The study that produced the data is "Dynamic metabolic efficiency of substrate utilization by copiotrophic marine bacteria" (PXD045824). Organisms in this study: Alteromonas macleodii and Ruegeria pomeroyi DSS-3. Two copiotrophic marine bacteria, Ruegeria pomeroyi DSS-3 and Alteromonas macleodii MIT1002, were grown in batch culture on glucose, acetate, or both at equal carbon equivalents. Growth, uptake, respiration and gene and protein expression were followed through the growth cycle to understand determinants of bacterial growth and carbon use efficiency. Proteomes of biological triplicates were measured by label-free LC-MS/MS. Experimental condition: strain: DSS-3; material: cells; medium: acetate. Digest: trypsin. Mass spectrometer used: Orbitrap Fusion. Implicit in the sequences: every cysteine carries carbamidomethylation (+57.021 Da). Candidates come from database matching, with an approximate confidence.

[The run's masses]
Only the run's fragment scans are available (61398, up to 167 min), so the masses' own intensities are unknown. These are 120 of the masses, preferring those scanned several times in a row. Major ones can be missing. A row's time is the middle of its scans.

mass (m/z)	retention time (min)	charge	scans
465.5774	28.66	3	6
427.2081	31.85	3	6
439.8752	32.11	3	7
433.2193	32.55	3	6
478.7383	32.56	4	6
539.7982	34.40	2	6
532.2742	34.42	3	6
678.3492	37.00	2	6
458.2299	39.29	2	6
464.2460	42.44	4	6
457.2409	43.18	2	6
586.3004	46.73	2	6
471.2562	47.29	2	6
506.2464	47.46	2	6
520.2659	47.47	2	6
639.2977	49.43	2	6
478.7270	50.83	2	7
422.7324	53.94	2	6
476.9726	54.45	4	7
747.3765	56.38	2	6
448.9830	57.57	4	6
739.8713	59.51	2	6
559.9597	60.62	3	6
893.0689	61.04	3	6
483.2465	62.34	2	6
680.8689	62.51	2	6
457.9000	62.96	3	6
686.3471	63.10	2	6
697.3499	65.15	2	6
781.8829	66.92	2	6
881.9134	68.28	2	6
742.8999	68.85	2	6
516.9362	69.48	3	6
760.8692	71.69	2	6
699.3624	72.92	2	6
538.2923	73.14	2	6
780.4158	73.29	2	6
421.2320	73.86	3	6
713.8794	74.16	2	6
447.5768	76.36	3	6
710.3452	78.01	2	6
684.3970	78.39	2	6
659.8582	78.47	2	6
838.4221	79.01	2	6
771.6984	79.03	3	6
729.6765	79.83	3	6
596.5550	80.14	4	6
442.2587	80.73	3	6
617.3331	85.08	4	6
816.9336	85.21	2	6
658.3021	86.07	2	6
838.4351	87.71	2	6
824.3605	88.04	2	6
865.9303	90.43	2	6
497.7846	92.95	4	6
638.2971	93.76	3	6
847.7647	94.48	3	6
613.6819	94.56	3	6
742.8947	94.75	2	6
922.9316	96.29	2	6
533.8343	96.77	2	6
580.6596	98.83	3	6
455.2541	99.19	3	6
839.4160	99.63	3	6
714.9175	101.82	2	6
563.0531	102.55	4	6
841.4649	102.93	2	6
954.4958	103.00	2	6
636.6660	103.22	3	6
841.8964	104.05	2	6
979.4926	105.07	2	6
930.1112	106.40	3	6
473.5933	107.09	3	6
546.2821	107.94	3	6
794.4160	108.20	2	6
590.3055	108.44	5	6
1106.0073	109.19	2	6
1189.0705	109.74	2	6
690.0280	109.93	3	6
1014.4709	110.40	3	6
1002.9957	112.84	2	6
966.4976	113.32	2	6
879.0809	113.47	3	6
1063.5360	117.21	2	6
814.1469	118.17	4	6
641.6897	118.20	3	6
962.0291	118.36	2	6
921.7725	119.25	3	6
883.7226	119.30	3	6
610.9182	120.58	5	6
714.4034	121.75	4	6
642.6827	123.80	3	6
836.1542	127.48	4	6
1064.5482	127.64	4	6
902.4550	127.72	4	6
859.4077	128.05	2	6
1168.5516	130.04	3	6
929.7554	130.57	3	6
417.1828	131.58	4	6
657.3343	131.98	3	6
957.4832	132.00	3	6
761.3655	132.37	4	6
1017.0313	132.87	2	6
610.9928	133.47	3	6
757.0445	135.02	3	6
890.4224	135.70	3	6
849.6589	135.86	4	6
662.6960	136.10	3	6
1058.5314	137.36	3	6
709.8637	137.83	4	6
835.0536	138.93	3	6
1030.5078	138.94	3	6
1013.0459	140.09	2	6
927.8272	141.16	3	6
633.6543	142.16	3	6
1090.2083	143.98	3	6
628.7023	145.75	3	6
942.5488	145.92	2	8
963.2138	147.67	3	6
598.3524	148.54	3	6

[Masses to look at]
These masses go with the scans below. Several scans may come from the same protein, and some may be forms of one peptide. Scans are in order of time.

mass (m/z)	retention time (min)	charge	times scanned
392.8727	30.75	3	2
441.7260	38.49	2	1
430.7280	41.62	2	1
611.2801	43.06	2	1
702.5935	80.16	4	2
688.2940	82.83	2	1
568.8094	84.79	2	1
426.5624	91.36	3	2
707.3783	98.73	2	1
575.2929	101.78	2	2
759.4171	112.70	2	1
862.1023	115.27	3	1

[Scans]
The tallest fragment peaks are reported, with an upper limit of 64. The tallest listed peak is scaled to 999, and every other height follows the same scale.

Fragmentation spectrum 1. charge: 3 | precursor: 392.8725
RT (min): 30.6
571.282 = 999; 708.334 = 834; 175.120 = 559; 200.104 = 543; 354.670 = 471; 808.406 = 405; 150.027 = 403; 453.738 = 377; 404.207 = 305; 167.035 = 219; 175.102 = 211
Matched peaks:
175.120  y1
200.104  b3
354.670  y5^2+
404.207  y6^2+
453.738  y7^2+
571.282  y4
708.334  y5
Peptide call: AGAAVVHCHVR
Confidence in the match: confident, 99%
Next best: n/a
Source protein: NADPH dependent quinone reductase (SPO1435, Q5LTH9)

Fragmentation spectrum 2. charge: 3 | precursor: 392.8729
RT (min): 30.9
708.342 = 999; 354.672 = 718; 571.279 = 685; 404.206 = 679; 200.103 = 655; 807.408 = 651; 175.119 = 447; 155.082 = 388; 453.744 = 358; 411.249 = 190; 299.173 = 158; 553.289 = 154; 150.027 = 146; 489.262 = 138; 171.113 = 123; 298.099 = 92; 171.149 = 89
Same precursor as scan 1 and at about the same time. The peaks in common include that scan's b3, y1, y4, y5, y5^2+, y6^2+ and y7^2+.
Matched peaks:
171.113  internal AV
175.119  y1
200.103  b3
298.099  internal HC
299.173  internal GAAV
354.672  y5^2+
404.206  y6^2+
411.249  y3
453.744  y7^2+
489.262  y8^2+
553.289  y10^2+
571.279  y4
708.342  y5
807.408  y6
Peptide call: AGAAVVHCHVR
Confidence in the match: confident, 99%
Next best: n/a
Source protein: NADPH dependent quinone reductase (SPO1435, Q5LTH9)

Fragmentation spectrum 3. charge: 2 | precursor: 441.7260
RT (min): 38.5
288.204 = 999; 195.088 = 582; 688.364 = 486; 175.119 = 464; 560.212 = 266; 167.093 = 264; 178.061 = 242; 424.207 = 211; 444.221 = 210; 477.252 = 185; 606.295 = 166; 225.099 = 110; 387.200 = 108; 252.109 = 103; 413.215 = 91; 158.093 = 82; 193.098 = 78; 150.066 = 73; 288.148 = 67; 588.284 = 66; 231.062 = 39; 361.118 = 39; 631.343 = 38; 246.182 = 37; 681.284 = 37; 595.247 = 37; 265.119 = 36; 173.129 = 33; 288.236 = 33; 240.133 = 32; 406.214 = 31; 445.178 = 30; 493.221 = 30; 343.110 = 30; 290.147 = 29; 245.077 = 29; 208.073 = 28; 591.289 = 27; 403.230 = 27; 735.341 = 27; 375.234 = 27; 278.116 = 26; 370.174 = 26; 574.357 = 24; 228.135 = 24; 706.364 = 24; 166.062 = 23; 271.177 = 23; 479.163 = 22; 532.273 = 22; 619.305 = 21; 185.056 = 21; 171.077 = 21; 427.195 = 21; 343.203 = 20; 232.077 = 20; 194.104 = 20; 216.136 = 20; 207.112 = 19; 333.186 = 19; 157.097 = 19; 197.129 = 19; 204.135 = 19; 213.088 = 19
Matched peaks:
157.097  internal GV
158.093  y1-17
167.093  a2
175.119  y1
195.088  b2
245.077  internal ED
252.109  b3
271.177  y2-17
288.204  y2
403.230  y3
413.215  y7^2+
532.273  y4
595.247  b6
631.343  y5
688.364  y6
Peptide call: GHGVEDLR
Confidence in the match: confident, 99%
Next best: n/a
Source protein: GTPase Era (era, Q5LVK9)
Apparently also in the isolation window: VQKDDGSFGPDR, 3+, precursor 440.88. Ions: b2 228.135, y2 290.147, y3 387.200, y4 444.221, y5 591.289, y7 735.341

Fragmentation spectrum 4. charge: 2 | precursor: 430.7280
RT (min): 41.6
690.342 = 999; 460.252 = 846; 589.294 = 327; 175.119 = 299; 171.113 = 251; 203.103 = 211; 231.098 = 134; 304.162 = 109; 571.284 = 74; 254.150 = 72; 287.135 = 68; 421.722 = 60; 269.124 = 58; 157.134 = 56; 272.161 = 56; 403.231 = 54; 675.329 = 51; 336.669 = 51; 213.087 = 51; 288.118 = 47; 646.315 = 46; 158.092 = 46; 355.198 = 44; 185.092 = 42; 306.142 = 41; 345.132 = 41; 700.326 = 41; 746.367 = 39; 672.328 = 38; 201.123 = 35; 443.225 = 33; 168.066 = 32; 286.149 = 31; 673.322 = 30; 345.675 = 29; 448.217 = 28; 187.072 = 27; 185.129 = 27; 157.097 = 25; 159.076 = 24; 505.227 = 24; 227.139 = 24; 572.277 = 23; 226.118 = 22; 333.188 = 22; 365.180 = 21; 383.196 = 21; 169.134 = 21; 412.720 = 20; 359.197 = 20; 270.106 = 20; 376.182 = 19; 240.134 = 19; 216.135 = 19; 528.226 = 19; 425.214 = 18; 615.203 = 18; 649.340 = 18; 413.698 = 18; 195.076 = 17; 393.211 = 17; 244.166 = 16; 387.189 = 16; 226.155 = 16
Matched peaks:
157.097  internal GV
158.092  y1-17
159.076  internal EG-28
171.113  b2
175.119  y1
187.072  internal EG
203.103  internal TE-28
213.087  internal TE-18
231.098  internal TE
244.166  a3
254.150  b3-18
270.106  internal TEG-18
272.161  b3
286.149  y2-18
287.135  y2-17
288.118  internal TEG
304.162  y2
336.669  y6-18^2+
345.675  y6^2+
383.196  b4-18
387.189  internal TEGV
393.211  y7-18^2+
403.231  y3
421.722  parent-18^2+
443.225  y4-17
460.252  y4
571.284  y5-18
589.294  y5
672.328  y6-18
673.322  y6-17
690.342  y6
Peptide call: GITEGVER
Confidence in the match: confident, 99%
Next best: n/a
Source protein: GTPase Era (era, Q5LVK9)

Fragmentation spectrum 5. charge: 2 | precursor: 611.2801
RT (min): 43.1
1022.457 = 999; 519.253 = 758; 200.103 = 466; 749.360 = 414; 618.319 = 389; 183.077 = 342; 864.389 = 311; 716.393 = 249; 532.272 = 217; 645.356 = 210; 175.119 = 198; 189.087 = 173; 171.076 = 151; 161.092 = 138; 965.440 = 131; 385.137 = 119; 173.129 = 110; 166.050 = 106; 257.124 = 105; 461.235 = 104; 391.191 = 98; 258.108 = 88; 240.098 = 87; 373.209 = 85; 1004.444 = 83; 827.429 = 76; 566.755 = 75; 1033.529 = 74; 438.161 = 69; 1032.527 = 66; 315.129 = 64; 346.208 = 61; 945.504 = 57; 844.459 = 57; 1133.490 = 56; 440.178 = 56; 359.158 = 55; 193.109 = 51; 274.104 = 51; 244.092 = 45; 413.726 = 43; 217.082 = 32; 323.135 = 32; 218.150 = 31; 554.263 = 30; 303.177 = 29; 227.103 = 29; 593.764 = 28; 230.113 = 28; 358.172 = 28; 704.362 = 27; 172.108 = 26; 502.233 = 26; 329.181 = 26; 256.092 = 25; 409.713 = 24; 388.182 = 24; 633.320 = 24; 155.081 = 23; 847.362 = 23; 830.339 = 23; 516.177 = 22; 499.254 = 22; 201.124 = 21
Matched peaks:
172.108  a2
175.119  y1
183.077  b2-17
189.087  internal TD-28
200.103  b2
217.082  internal TD
240.098  b3-17
256.092  internal GTD-18
257.124  b3
274.104  internal GTD
358.172  b4
391.191  y3
519.253  y5
566.755  y11-18^2+
618.319  y6
749.360  y7
847.362  y8-17
864.389  y8
965.440  y9
1004.444  y10-18
1022.457  y10
1133.490  y11-17
Peptide call: AQGTDMVGASER
Confidence in the match: confident, 99%
Next best: n/a
Source protein: NADPH dependent quinone reductase (SPO1435, Q5LTH9)

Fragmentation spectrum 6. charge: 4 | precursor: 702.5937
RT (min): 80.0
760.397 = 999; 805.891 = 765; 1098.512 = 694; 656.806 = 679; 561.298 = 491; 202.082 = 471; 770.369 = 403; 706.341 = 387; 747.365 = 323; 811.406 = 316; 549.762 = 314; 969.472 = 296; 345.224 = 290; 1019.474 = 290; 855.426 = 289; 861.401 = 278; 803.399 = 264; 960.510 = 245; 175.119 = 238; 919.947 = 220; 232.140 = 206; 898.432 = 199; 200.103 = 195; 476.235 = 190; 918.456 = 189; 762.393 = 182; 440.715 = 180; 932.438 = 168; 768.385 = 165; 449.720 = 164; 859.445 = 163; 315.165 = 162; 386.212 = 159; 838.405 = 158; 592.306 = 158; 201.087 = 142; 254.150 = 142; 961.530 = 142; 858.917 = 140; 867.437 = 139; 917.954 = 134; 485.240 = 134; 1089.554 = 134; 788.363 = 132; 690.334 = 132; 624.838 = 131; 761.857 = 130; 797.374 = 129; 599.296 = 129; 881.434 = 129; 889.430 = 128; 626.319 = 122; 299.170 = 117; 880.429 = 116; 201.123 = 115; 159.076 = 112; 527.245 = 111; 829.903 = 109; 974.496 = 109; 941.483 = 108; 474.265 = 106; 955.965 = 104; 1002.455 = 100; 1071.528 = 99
Matched peaks: none made
Peptide call: not identified
A peptide near this m/z would explain some peaks: SNIETVPAGPFSGK, 2+, precursor 702.36. Ions: b2 202.082, b3 315.165, y6 592.306, y8 760.397, y10 960.510, y11 1089.554

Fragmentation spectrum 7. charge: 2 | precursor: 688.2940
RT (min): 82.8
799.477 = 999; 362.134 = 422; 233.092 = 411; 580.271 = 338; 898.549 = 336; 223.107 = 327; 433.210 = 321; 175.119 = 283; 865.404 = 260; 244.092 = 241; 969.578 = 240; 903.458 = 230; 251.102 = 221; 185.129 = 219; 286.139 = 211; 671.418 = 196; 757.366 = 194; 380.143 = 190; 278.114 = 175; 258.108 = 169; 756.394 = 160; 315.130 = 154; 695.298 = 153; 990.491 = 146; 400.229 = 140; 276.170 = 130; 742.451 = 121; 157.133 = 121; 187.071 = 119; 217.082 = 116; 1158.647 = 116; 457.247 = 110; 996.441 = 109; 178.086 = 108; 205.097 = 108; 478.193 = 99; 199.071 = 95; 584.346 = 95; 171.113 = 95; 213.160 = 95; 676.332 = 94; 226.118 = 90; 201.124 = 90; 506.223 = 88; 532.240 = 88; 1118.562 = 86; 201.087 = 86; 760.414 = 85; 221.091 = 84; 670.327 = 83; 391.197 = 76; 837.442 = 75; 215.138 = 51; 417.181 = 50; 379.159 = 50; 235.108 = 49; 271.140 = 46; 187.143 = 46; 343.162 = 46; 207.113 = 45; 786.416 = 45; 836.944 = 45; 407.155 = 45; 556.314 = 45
Matched peaks:
223.107  a2
233.092  b2-18
251.102  b2
286.139  internal GLD
362.134  b3-18
380.143  b3
391.197  internal DFK
417.181  internal MGLD
433.210  internal GLDF
506.223  internal DFKD
580.271  y5
695.298  y6
865.404  y8
996.441  y9
Peptide call: YSEMGLDFKDGN
Confidence in the match: confident, 99%
Next best: n/a
Source protein: GTPase Era (era, Q5LVK9)
Apparently also in the isolation window: YGGEAVGAGNILVR, 2+, precursor 688.37. Ions: y1 175.119, b2 221.091, b3 278.114, b4 407.155, b5 478.193, y6 671.418, y7 742.451, y8 799.477, y9 898.549, y10 969.578

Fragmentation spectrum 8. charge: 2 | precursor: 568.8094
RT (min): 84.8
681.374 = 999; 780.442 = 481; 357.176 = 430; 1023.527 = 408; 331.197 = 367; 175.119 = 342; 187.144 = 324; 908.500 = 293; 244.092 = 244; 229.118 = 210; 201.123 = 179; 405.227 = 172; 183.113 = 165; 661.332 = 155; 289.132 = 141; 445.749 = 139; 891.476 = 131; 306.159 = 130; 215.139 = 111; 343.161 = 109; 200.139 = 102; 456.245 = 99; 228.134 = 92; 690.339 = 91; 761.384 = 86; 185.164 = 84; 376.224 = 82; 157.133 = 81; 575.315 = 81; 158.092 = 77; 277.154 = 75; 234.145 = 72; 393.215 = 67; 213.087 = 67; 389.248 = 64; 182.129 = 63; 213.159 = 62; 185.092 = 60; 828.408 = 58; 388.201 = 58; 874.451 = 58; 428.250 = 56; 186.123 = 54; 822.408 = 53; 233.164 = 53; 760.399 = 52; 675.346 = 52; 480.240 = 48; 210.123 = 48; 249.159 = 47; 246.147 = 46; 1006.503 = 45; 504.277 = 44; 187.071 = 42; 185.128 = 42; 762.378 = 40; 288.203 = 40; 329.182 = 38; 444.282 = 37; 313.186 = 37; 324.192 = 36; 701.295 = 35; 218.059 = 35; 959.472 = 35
Matched peaks:
158.092  y1-17
175.119  y1
185.164  internal VI-28
200.139  internal QV-28
201.123  a2
213.159  internal VI
228.134  internal QV
229.118  b2
244.092  internal DQ
249.159  internal IY-28
277.154  internal IY
289.132  y2-17
306.159  y2
329.182  a3
343.161  internal DQV
357.176  b3
376.224  internal VIY
388.201  y3-17
405.227  y3
456.245  b4
681.374  y5
780.442  y6
891.476  y7-17
908.500  y7
1006.503  y8-17
1023.527  y8
Peptide call: IDQVIYVMR
Confidence in the match: confident, 99%
Next best: n/a
Source protein: GTPase Era (era, Q5LVK9)
Apparently also in the isolation window: KVEADLDGLADADTIR, 3+, precursor 567.96. Ions: y2 288.203, y3 389.248, b4 428.250, y4 504.277, y5 575.315, y6 690.339, b8 828.408

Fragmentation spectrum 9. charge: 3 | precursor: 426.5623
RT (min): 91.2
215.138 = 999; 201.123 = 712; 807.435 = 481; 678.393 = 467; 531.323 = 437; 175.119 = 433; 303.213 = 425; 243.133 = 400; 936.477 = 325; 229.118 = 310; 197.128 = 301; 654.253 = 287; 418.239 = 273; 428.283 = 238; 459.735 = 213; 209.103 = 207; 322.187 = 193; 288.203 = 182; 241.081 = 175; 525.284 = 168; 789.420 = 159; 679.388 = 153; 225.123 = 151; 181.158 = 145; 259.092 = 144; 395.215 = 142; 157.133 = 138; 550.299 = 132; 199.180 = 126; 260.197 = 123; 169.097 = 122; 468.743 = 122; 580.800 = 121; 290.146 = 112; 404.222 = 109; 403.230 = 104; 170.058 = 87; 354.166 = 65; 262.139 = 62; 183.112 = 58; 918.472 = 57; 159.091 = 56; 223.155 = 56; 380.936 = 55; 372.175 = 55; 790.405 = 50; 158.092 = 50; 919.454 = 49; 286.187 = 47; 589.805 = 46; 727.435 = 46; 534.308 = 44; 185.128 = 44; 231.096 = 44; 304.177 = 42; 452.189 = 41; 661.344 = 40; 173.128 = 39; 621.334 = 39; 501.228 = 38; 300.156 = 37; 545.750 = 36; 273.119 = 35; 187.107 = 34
Matched peaks:
201.123  a2
215.138  internal EL-28
225.123  internal EL-18
229.118  b2
231.096  internal EE-28
241.081  internal EE-18
243.133  internal EL
259.092  internal EE
286.187  y2-17
303.213  y2
354.166  internal ELE-18
372.175  internal ELE
395.215  y6-18^2+
404.222  y6^2+
418.239  y3
459.735  y7-18^2+
468.743  y7^2+
525.284  y8^2+
531.323  y4
580.800  y9-18^2+
589.805  y9^2+
678.393  y5
789.420  y6-18
790.405  y6-17
807.435  y6
918.472  y7-18
919.454  y7-17
936.477  y7
Peptide call: VELEEFLDRK
Confidence in the match: confident, 99%
Next best: n/a
Source protein: GTPase Era (era, Q5LVK9)

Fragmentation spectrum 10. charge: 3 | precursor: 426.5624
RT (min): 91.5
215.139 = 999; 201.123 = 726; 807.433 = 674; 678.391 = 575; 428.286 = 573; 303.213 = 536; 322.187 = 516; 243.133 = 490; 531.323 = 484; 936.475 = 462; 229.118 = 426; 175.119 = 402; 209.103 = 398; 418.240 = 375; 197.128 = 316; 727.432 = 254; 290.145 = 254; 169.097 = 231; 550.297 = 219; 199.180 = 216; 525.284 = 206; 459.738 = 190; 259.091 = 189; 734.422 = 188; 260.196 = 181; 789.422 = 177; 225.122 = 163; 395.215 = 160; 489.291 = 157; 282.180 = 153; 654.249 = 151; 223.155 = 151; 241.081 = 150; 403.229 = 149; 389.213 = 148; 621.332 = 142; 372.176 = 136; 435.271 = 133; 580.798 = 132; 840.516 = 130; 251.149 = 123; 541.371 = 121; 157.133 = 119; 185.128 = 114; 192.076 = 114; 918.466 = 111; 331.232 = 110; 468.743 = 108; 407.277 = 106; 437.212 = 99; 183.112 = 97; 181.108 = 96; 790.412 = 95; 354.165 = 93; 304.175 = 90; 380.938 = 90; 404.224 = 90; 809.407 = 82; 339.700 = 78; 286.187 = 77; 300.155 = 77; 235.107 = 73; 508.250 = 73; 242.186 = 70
The same precursor as scan 9 and at about the same time. Shared peaks include that scan's y3, y4, y5, y6, y6^2+, y7, y7^2+ and y8^2+.
Matched peaks:
201.123  a2
229.118  b2
286.187  y2-17
303.213  y2
339.700  y5^2+
354.165  internal ELE-18
372.176  internal ELE
395.215  y6-18^2+
404.224  y6^2+
418.240  y3
459.738  y7-18^2+
468.743  y7^2+
525.284  y8^2+
531.323  y4
580.798  y9-18^2+
678.391  y5
789.422  y6-18
790.412  y6-17
807.433  y6
918.466  y7-18
936.475  y7
Peptide call: VELEEFLDRK
Confidence in the match: confident, 99%
Next best: n/a
Source protein: GTPase Era (era, Q5LVK9)
Apparently also in the isolation window: ILAHIADIPALK, 3+, precursor 425.60. Ions: y2 260.196, y3 331.232, y4 428.286, b4 435.271, y5 541.371, y7 727.432, b7 734.422, y8 840.516

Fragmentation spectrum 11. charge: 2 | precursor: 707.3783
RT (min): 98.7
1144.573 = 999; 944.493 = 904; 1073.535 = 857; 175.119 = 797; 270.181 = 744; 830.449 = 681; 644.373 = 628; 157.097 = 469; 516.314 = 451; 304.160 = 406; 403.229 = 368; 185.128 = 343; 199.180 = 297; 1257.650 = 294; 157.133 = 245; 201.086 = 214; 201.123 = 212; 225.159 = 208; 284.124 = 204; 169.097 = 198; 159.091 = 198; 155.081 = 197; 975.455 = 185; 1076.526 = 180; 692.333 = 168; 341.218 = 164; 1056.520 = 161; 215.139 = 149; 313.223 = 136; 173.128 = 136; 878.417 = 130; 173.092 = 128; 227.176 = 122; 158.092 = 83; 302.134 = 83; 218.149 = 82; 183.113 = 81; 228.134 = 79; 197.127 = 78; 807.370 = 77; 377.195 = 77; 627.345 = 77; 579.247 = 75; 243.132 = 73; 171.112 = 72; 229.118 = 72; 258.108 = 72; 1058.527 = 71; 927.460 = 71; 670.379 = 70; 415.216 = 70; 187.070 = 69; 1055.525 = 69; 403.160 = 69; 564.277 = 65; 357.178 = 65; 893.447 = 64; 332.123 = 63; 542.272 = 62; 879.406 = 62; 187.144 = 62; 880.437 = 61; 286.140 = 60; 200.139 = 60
Matched peaks:
157.097  b2
157.133  internal LA-28
158.092  y1-17
159.091  imm(W)
173.092  internal AE-28
175.119  y1
185.128  internal LA
201.086  internal AE
201.123  internal VE-28
229.118  internal VE
270.181  b3
304.160  y2
313.223  a4
341.218  b4
403.229  y3
516.314  y4
542.272  internal NWQL
564.277  y9-17^2+
627.345  y5-17
644.373  y5
830.449  y6
880.437  b8-18
927.460  y7-17
944.493  y7
1055.525  y8-18
1073.535  y8
1144.573  y9
1257.650  y10
Peptide call: GVLAENWQLVER
Confidence in the match: confident, 99%
Next best: n/a
Source protein: NADPH dependent quinone reductase (SPO1435, Q5LTH9)

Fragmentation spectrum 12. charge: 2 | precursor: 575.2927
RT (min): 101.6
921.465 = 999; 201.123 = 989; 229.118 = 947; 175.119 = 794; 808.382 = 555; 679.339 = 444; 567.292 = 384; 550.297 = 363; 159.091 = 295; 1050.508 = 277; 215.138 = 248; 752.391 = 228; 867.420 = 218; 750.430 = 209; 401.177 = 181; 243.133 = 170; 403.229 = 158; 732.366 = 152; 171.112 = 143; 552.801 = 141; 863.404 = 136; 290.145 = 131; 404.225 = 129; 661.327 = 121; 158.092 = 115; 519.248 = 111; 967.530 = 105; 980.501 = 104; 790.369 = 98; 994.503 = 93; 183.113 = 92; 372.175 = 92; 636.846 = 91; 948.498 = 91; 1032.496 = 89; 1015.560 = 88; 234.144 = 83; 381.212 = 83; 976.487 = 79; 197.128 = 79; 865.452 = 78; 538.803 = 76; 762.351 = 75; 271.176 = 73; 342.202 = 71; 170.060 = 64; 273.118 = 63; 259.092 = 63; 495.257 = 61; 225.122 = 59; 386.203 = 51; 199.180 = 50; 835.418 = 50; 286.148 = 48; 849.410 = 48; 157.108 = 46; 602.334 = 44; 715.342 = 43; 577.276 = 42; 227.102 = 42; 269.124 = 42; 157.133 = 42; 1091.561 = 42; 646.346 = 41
Against scan 9, the neutral mass is about 128.09 Da lighter. The peaks in common include scan 9's b2. Shifted by that mass: scan 9's y2 to 175.119 (y1 here), y3 to 290.145 (y2 here), y4 to 403.229 (y3 here), y5 to 550.297 (y4 here), y6 to 679.339 (y5 here).
Matched peaks:
157.108  y1-18
158.092  y1-17
175.119  y1
201.123  a2
215.138  internal EL-28
225.122  internal EL-18
229.118  b2
243.133  internal EL
259.092  internal EE
273.118  y2-17
290.145  y2
342.202  b3
372.175  internal ELE
386.203  y3-17
403.229  y3
550.297  y4
661.327  y5-18
679.339  y5
790.369  y6-18
808.382  y6
921.465  y7
1032.496  y8-18
1050.508  y8
Peptide call: VELEEFLDR
Confidence in the match: confident, 99%
Next best: n/a
Source protein: GTPase Era (era, Q5LVK9)
Apparently also in the isolation window: GLLDGSLNFSK, 2+, precursor 575.81. Ions: b2 171.112, y2 234.144, y3 381.212, y4 495.257, y7 752.391, y8 867.420, y9 980.501

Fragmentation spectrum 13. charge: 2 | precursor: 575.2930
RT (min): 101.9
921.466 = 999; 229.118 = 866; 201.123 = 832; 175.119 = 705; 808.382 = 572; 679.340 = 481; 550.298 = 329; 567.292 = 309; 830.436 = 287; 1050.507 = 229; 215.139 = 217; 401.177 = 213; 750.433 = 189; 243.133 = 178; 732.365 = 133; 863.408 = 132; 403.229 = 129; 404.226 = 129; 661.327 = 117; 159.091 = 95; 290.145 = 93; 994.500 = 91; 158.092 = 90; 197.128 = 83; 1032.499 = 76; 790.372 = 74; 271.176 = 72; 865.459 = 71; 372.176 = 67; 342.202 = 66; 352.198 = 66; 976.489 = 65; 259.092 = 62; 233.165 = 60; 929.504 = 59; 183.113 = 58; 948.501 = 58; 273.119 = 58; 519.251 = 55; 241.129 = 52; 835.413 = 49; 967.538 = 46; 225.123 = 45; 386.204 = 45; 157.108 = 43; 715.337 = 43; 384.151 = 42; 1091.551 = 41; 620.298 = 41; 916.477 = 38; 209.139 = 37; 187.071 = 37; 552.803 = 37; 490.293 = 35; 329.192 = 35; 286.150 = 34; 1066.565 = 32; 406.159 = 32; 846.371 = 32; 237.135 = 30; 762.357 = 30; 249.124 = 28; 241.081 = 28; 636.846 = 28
The same precursor as scan 12 and at about the same time. Shared peaks include that scan's y1, y2, y3, y4, y5, y6, y7 and y8.
Matched peaks:
157.108  y1-18
158.092  y1-17
175.119  y1
201.123  a2
215.139  internal EL-28
225.123  internal EL-18
229.118  b2
241.081  internal EE-18
243.133  internal EL
259.092  internal EE
273.119  y2-17
290.145  y2
342.202  b3
372.176  internal ELE
386.204  y3-17
403.229  y3
406.159  internal EEF
550.298  y4
661.327  y5-18
679.340  y5
790.372  y6-18
808.382  y6
921.466  y7
1032.499  y8-18
1050.507  y8
Peptide call: VELEEFLDR
Confidence in the match: confident, 99%
Next best: n/a
Source protein: GTPase Era (era, Q5LVK9)

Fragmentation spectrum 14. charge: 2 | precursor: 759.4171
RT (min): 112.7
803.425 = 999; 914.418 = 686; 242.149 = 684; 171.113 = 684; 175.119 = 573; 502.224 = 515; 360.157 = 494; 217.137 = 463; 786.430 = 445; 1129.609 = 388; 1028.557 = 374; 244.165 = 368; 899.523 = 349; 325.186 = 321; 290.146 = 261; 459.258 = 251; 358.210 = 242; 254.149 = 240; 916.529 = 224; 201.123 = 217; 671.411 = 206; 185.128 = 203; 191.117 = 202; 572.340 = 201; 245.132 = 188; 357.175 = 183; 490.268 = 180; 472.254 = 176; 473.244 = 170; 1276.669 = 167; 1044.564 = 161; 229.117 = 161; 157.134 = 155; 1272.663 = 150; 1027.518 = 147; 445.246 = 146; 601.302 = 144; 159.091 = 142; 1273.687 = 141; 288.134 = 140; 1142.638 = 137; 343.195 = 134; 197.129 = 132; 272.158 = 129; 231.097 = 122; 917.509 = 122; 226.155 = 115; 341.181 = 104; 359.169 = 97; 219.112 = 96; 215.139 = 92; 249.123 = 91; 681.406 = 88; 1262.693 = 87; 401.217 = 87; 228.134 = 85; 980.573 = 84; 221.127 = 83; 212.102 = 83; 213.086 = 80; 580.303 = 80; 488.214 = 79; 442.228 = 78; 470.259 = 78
Matched peaks:
171.113  b2
226.155  y2-18
242.149  b3
244.165  y2
341.181  y3-17
358.210  y3
442.228  y4-17
459.258  y4
472.254  b5-18
490.268  b5
572.340  y5
601.302  b6-18
671.411  y6
786.430  y7
899.523  y8
1028.557  y9
1129.609  y10
1276.669  y11
Peptide call: GIAFTEIDVLTNPK
Confidence in the match: confident, 99%
Next best: n/a
Source protein: Glutaredoxin (SPO0070, Q5LWM3)

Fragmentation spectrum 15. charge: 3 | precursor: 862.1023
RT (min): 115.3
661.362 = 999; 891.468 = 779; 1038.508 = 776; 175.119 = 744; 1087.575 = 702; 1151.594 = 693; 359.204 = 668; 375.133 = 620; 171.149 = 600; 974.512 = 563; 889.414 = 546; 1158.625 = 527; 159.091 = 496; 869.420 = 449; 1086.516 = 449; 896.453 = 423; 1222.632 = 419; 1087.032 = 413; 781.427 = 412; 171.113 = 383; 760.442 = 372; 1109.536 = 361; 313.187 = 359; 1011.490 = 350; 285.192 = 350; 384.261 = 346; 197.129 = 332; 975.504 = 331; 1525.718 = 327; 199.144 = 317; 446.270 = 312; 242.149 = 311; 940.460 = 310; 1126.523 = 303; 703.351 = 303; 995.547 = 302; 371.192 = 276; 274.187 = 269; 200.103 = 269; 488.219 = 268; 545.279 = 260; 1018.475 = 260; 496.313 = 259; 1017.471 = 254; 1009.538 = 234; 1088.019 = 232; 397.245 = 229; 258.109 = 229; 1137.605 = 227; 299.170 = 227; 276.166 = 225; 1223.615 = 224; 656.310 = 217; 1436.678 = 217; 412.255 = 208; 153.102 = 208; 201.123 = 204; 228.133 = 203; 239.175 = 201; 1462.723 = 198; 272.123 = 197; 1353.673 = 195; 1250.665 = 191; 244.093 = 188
Matched peaks: none made
Peptide call: no peptide assigned
A peptide near this m/z would explain some peaks: ASMIALHGQEAWDAALAEQESIDAAGGVQESHR, 4+, precursor 862.91. Ions: y1 175.119, y5 656.310, y8 869.420, y9 940.460, y10 1011.490, b10 1038.508, b11 1109.536, y11 1126.523

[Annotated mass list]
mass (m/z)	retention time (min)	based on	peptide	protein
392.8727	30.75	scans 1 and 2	AGAAVVHCHVR	NADPH dependent quinone reductase (Q5LTH9)
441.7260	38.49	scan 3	GHGVEDLR	era
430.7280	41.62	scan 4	GITEGVER	era
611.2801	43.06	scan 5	AQGTDMVGASER	NADPH dependent quinone reductase (Q5LTH9)
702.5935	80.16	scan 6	unlabelled	-
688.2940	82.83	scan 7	YSEMGLDFKDGN	era
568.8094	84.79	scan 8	IDQVIYVMR	era
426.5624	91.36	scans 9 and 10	VELEEFLDRK	era
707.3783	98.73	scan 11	GVLAENWQLVER	NADPH dependent quinone reductase (Q5LTH9)
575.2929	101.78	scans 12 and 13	VELEEFLDR	era
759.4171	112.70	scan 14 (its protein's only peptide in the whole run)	GIAFTEIDVLTNPK	Glutaredoxin (Q5LWM3) (rests on one peptide)
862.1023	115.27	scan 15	unlabelled	-

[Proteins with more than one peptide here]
- Scans 1, 2, 5 and 11: 3 peptides of NADPH dependent quinone reductase (SPO1435, Q5LTH9). These scans cover residues 41-51, 104-115 and 258-269 of its 301 residues.
- Scans 3, 4, 7, 8, 9, 10, 12 and 13: 6 peptides of GTPase Era (era, Q5LVK9). These scans cover residues 97-104, 157-164, 229-237, 261-270 and 290-301 of its 301 residues.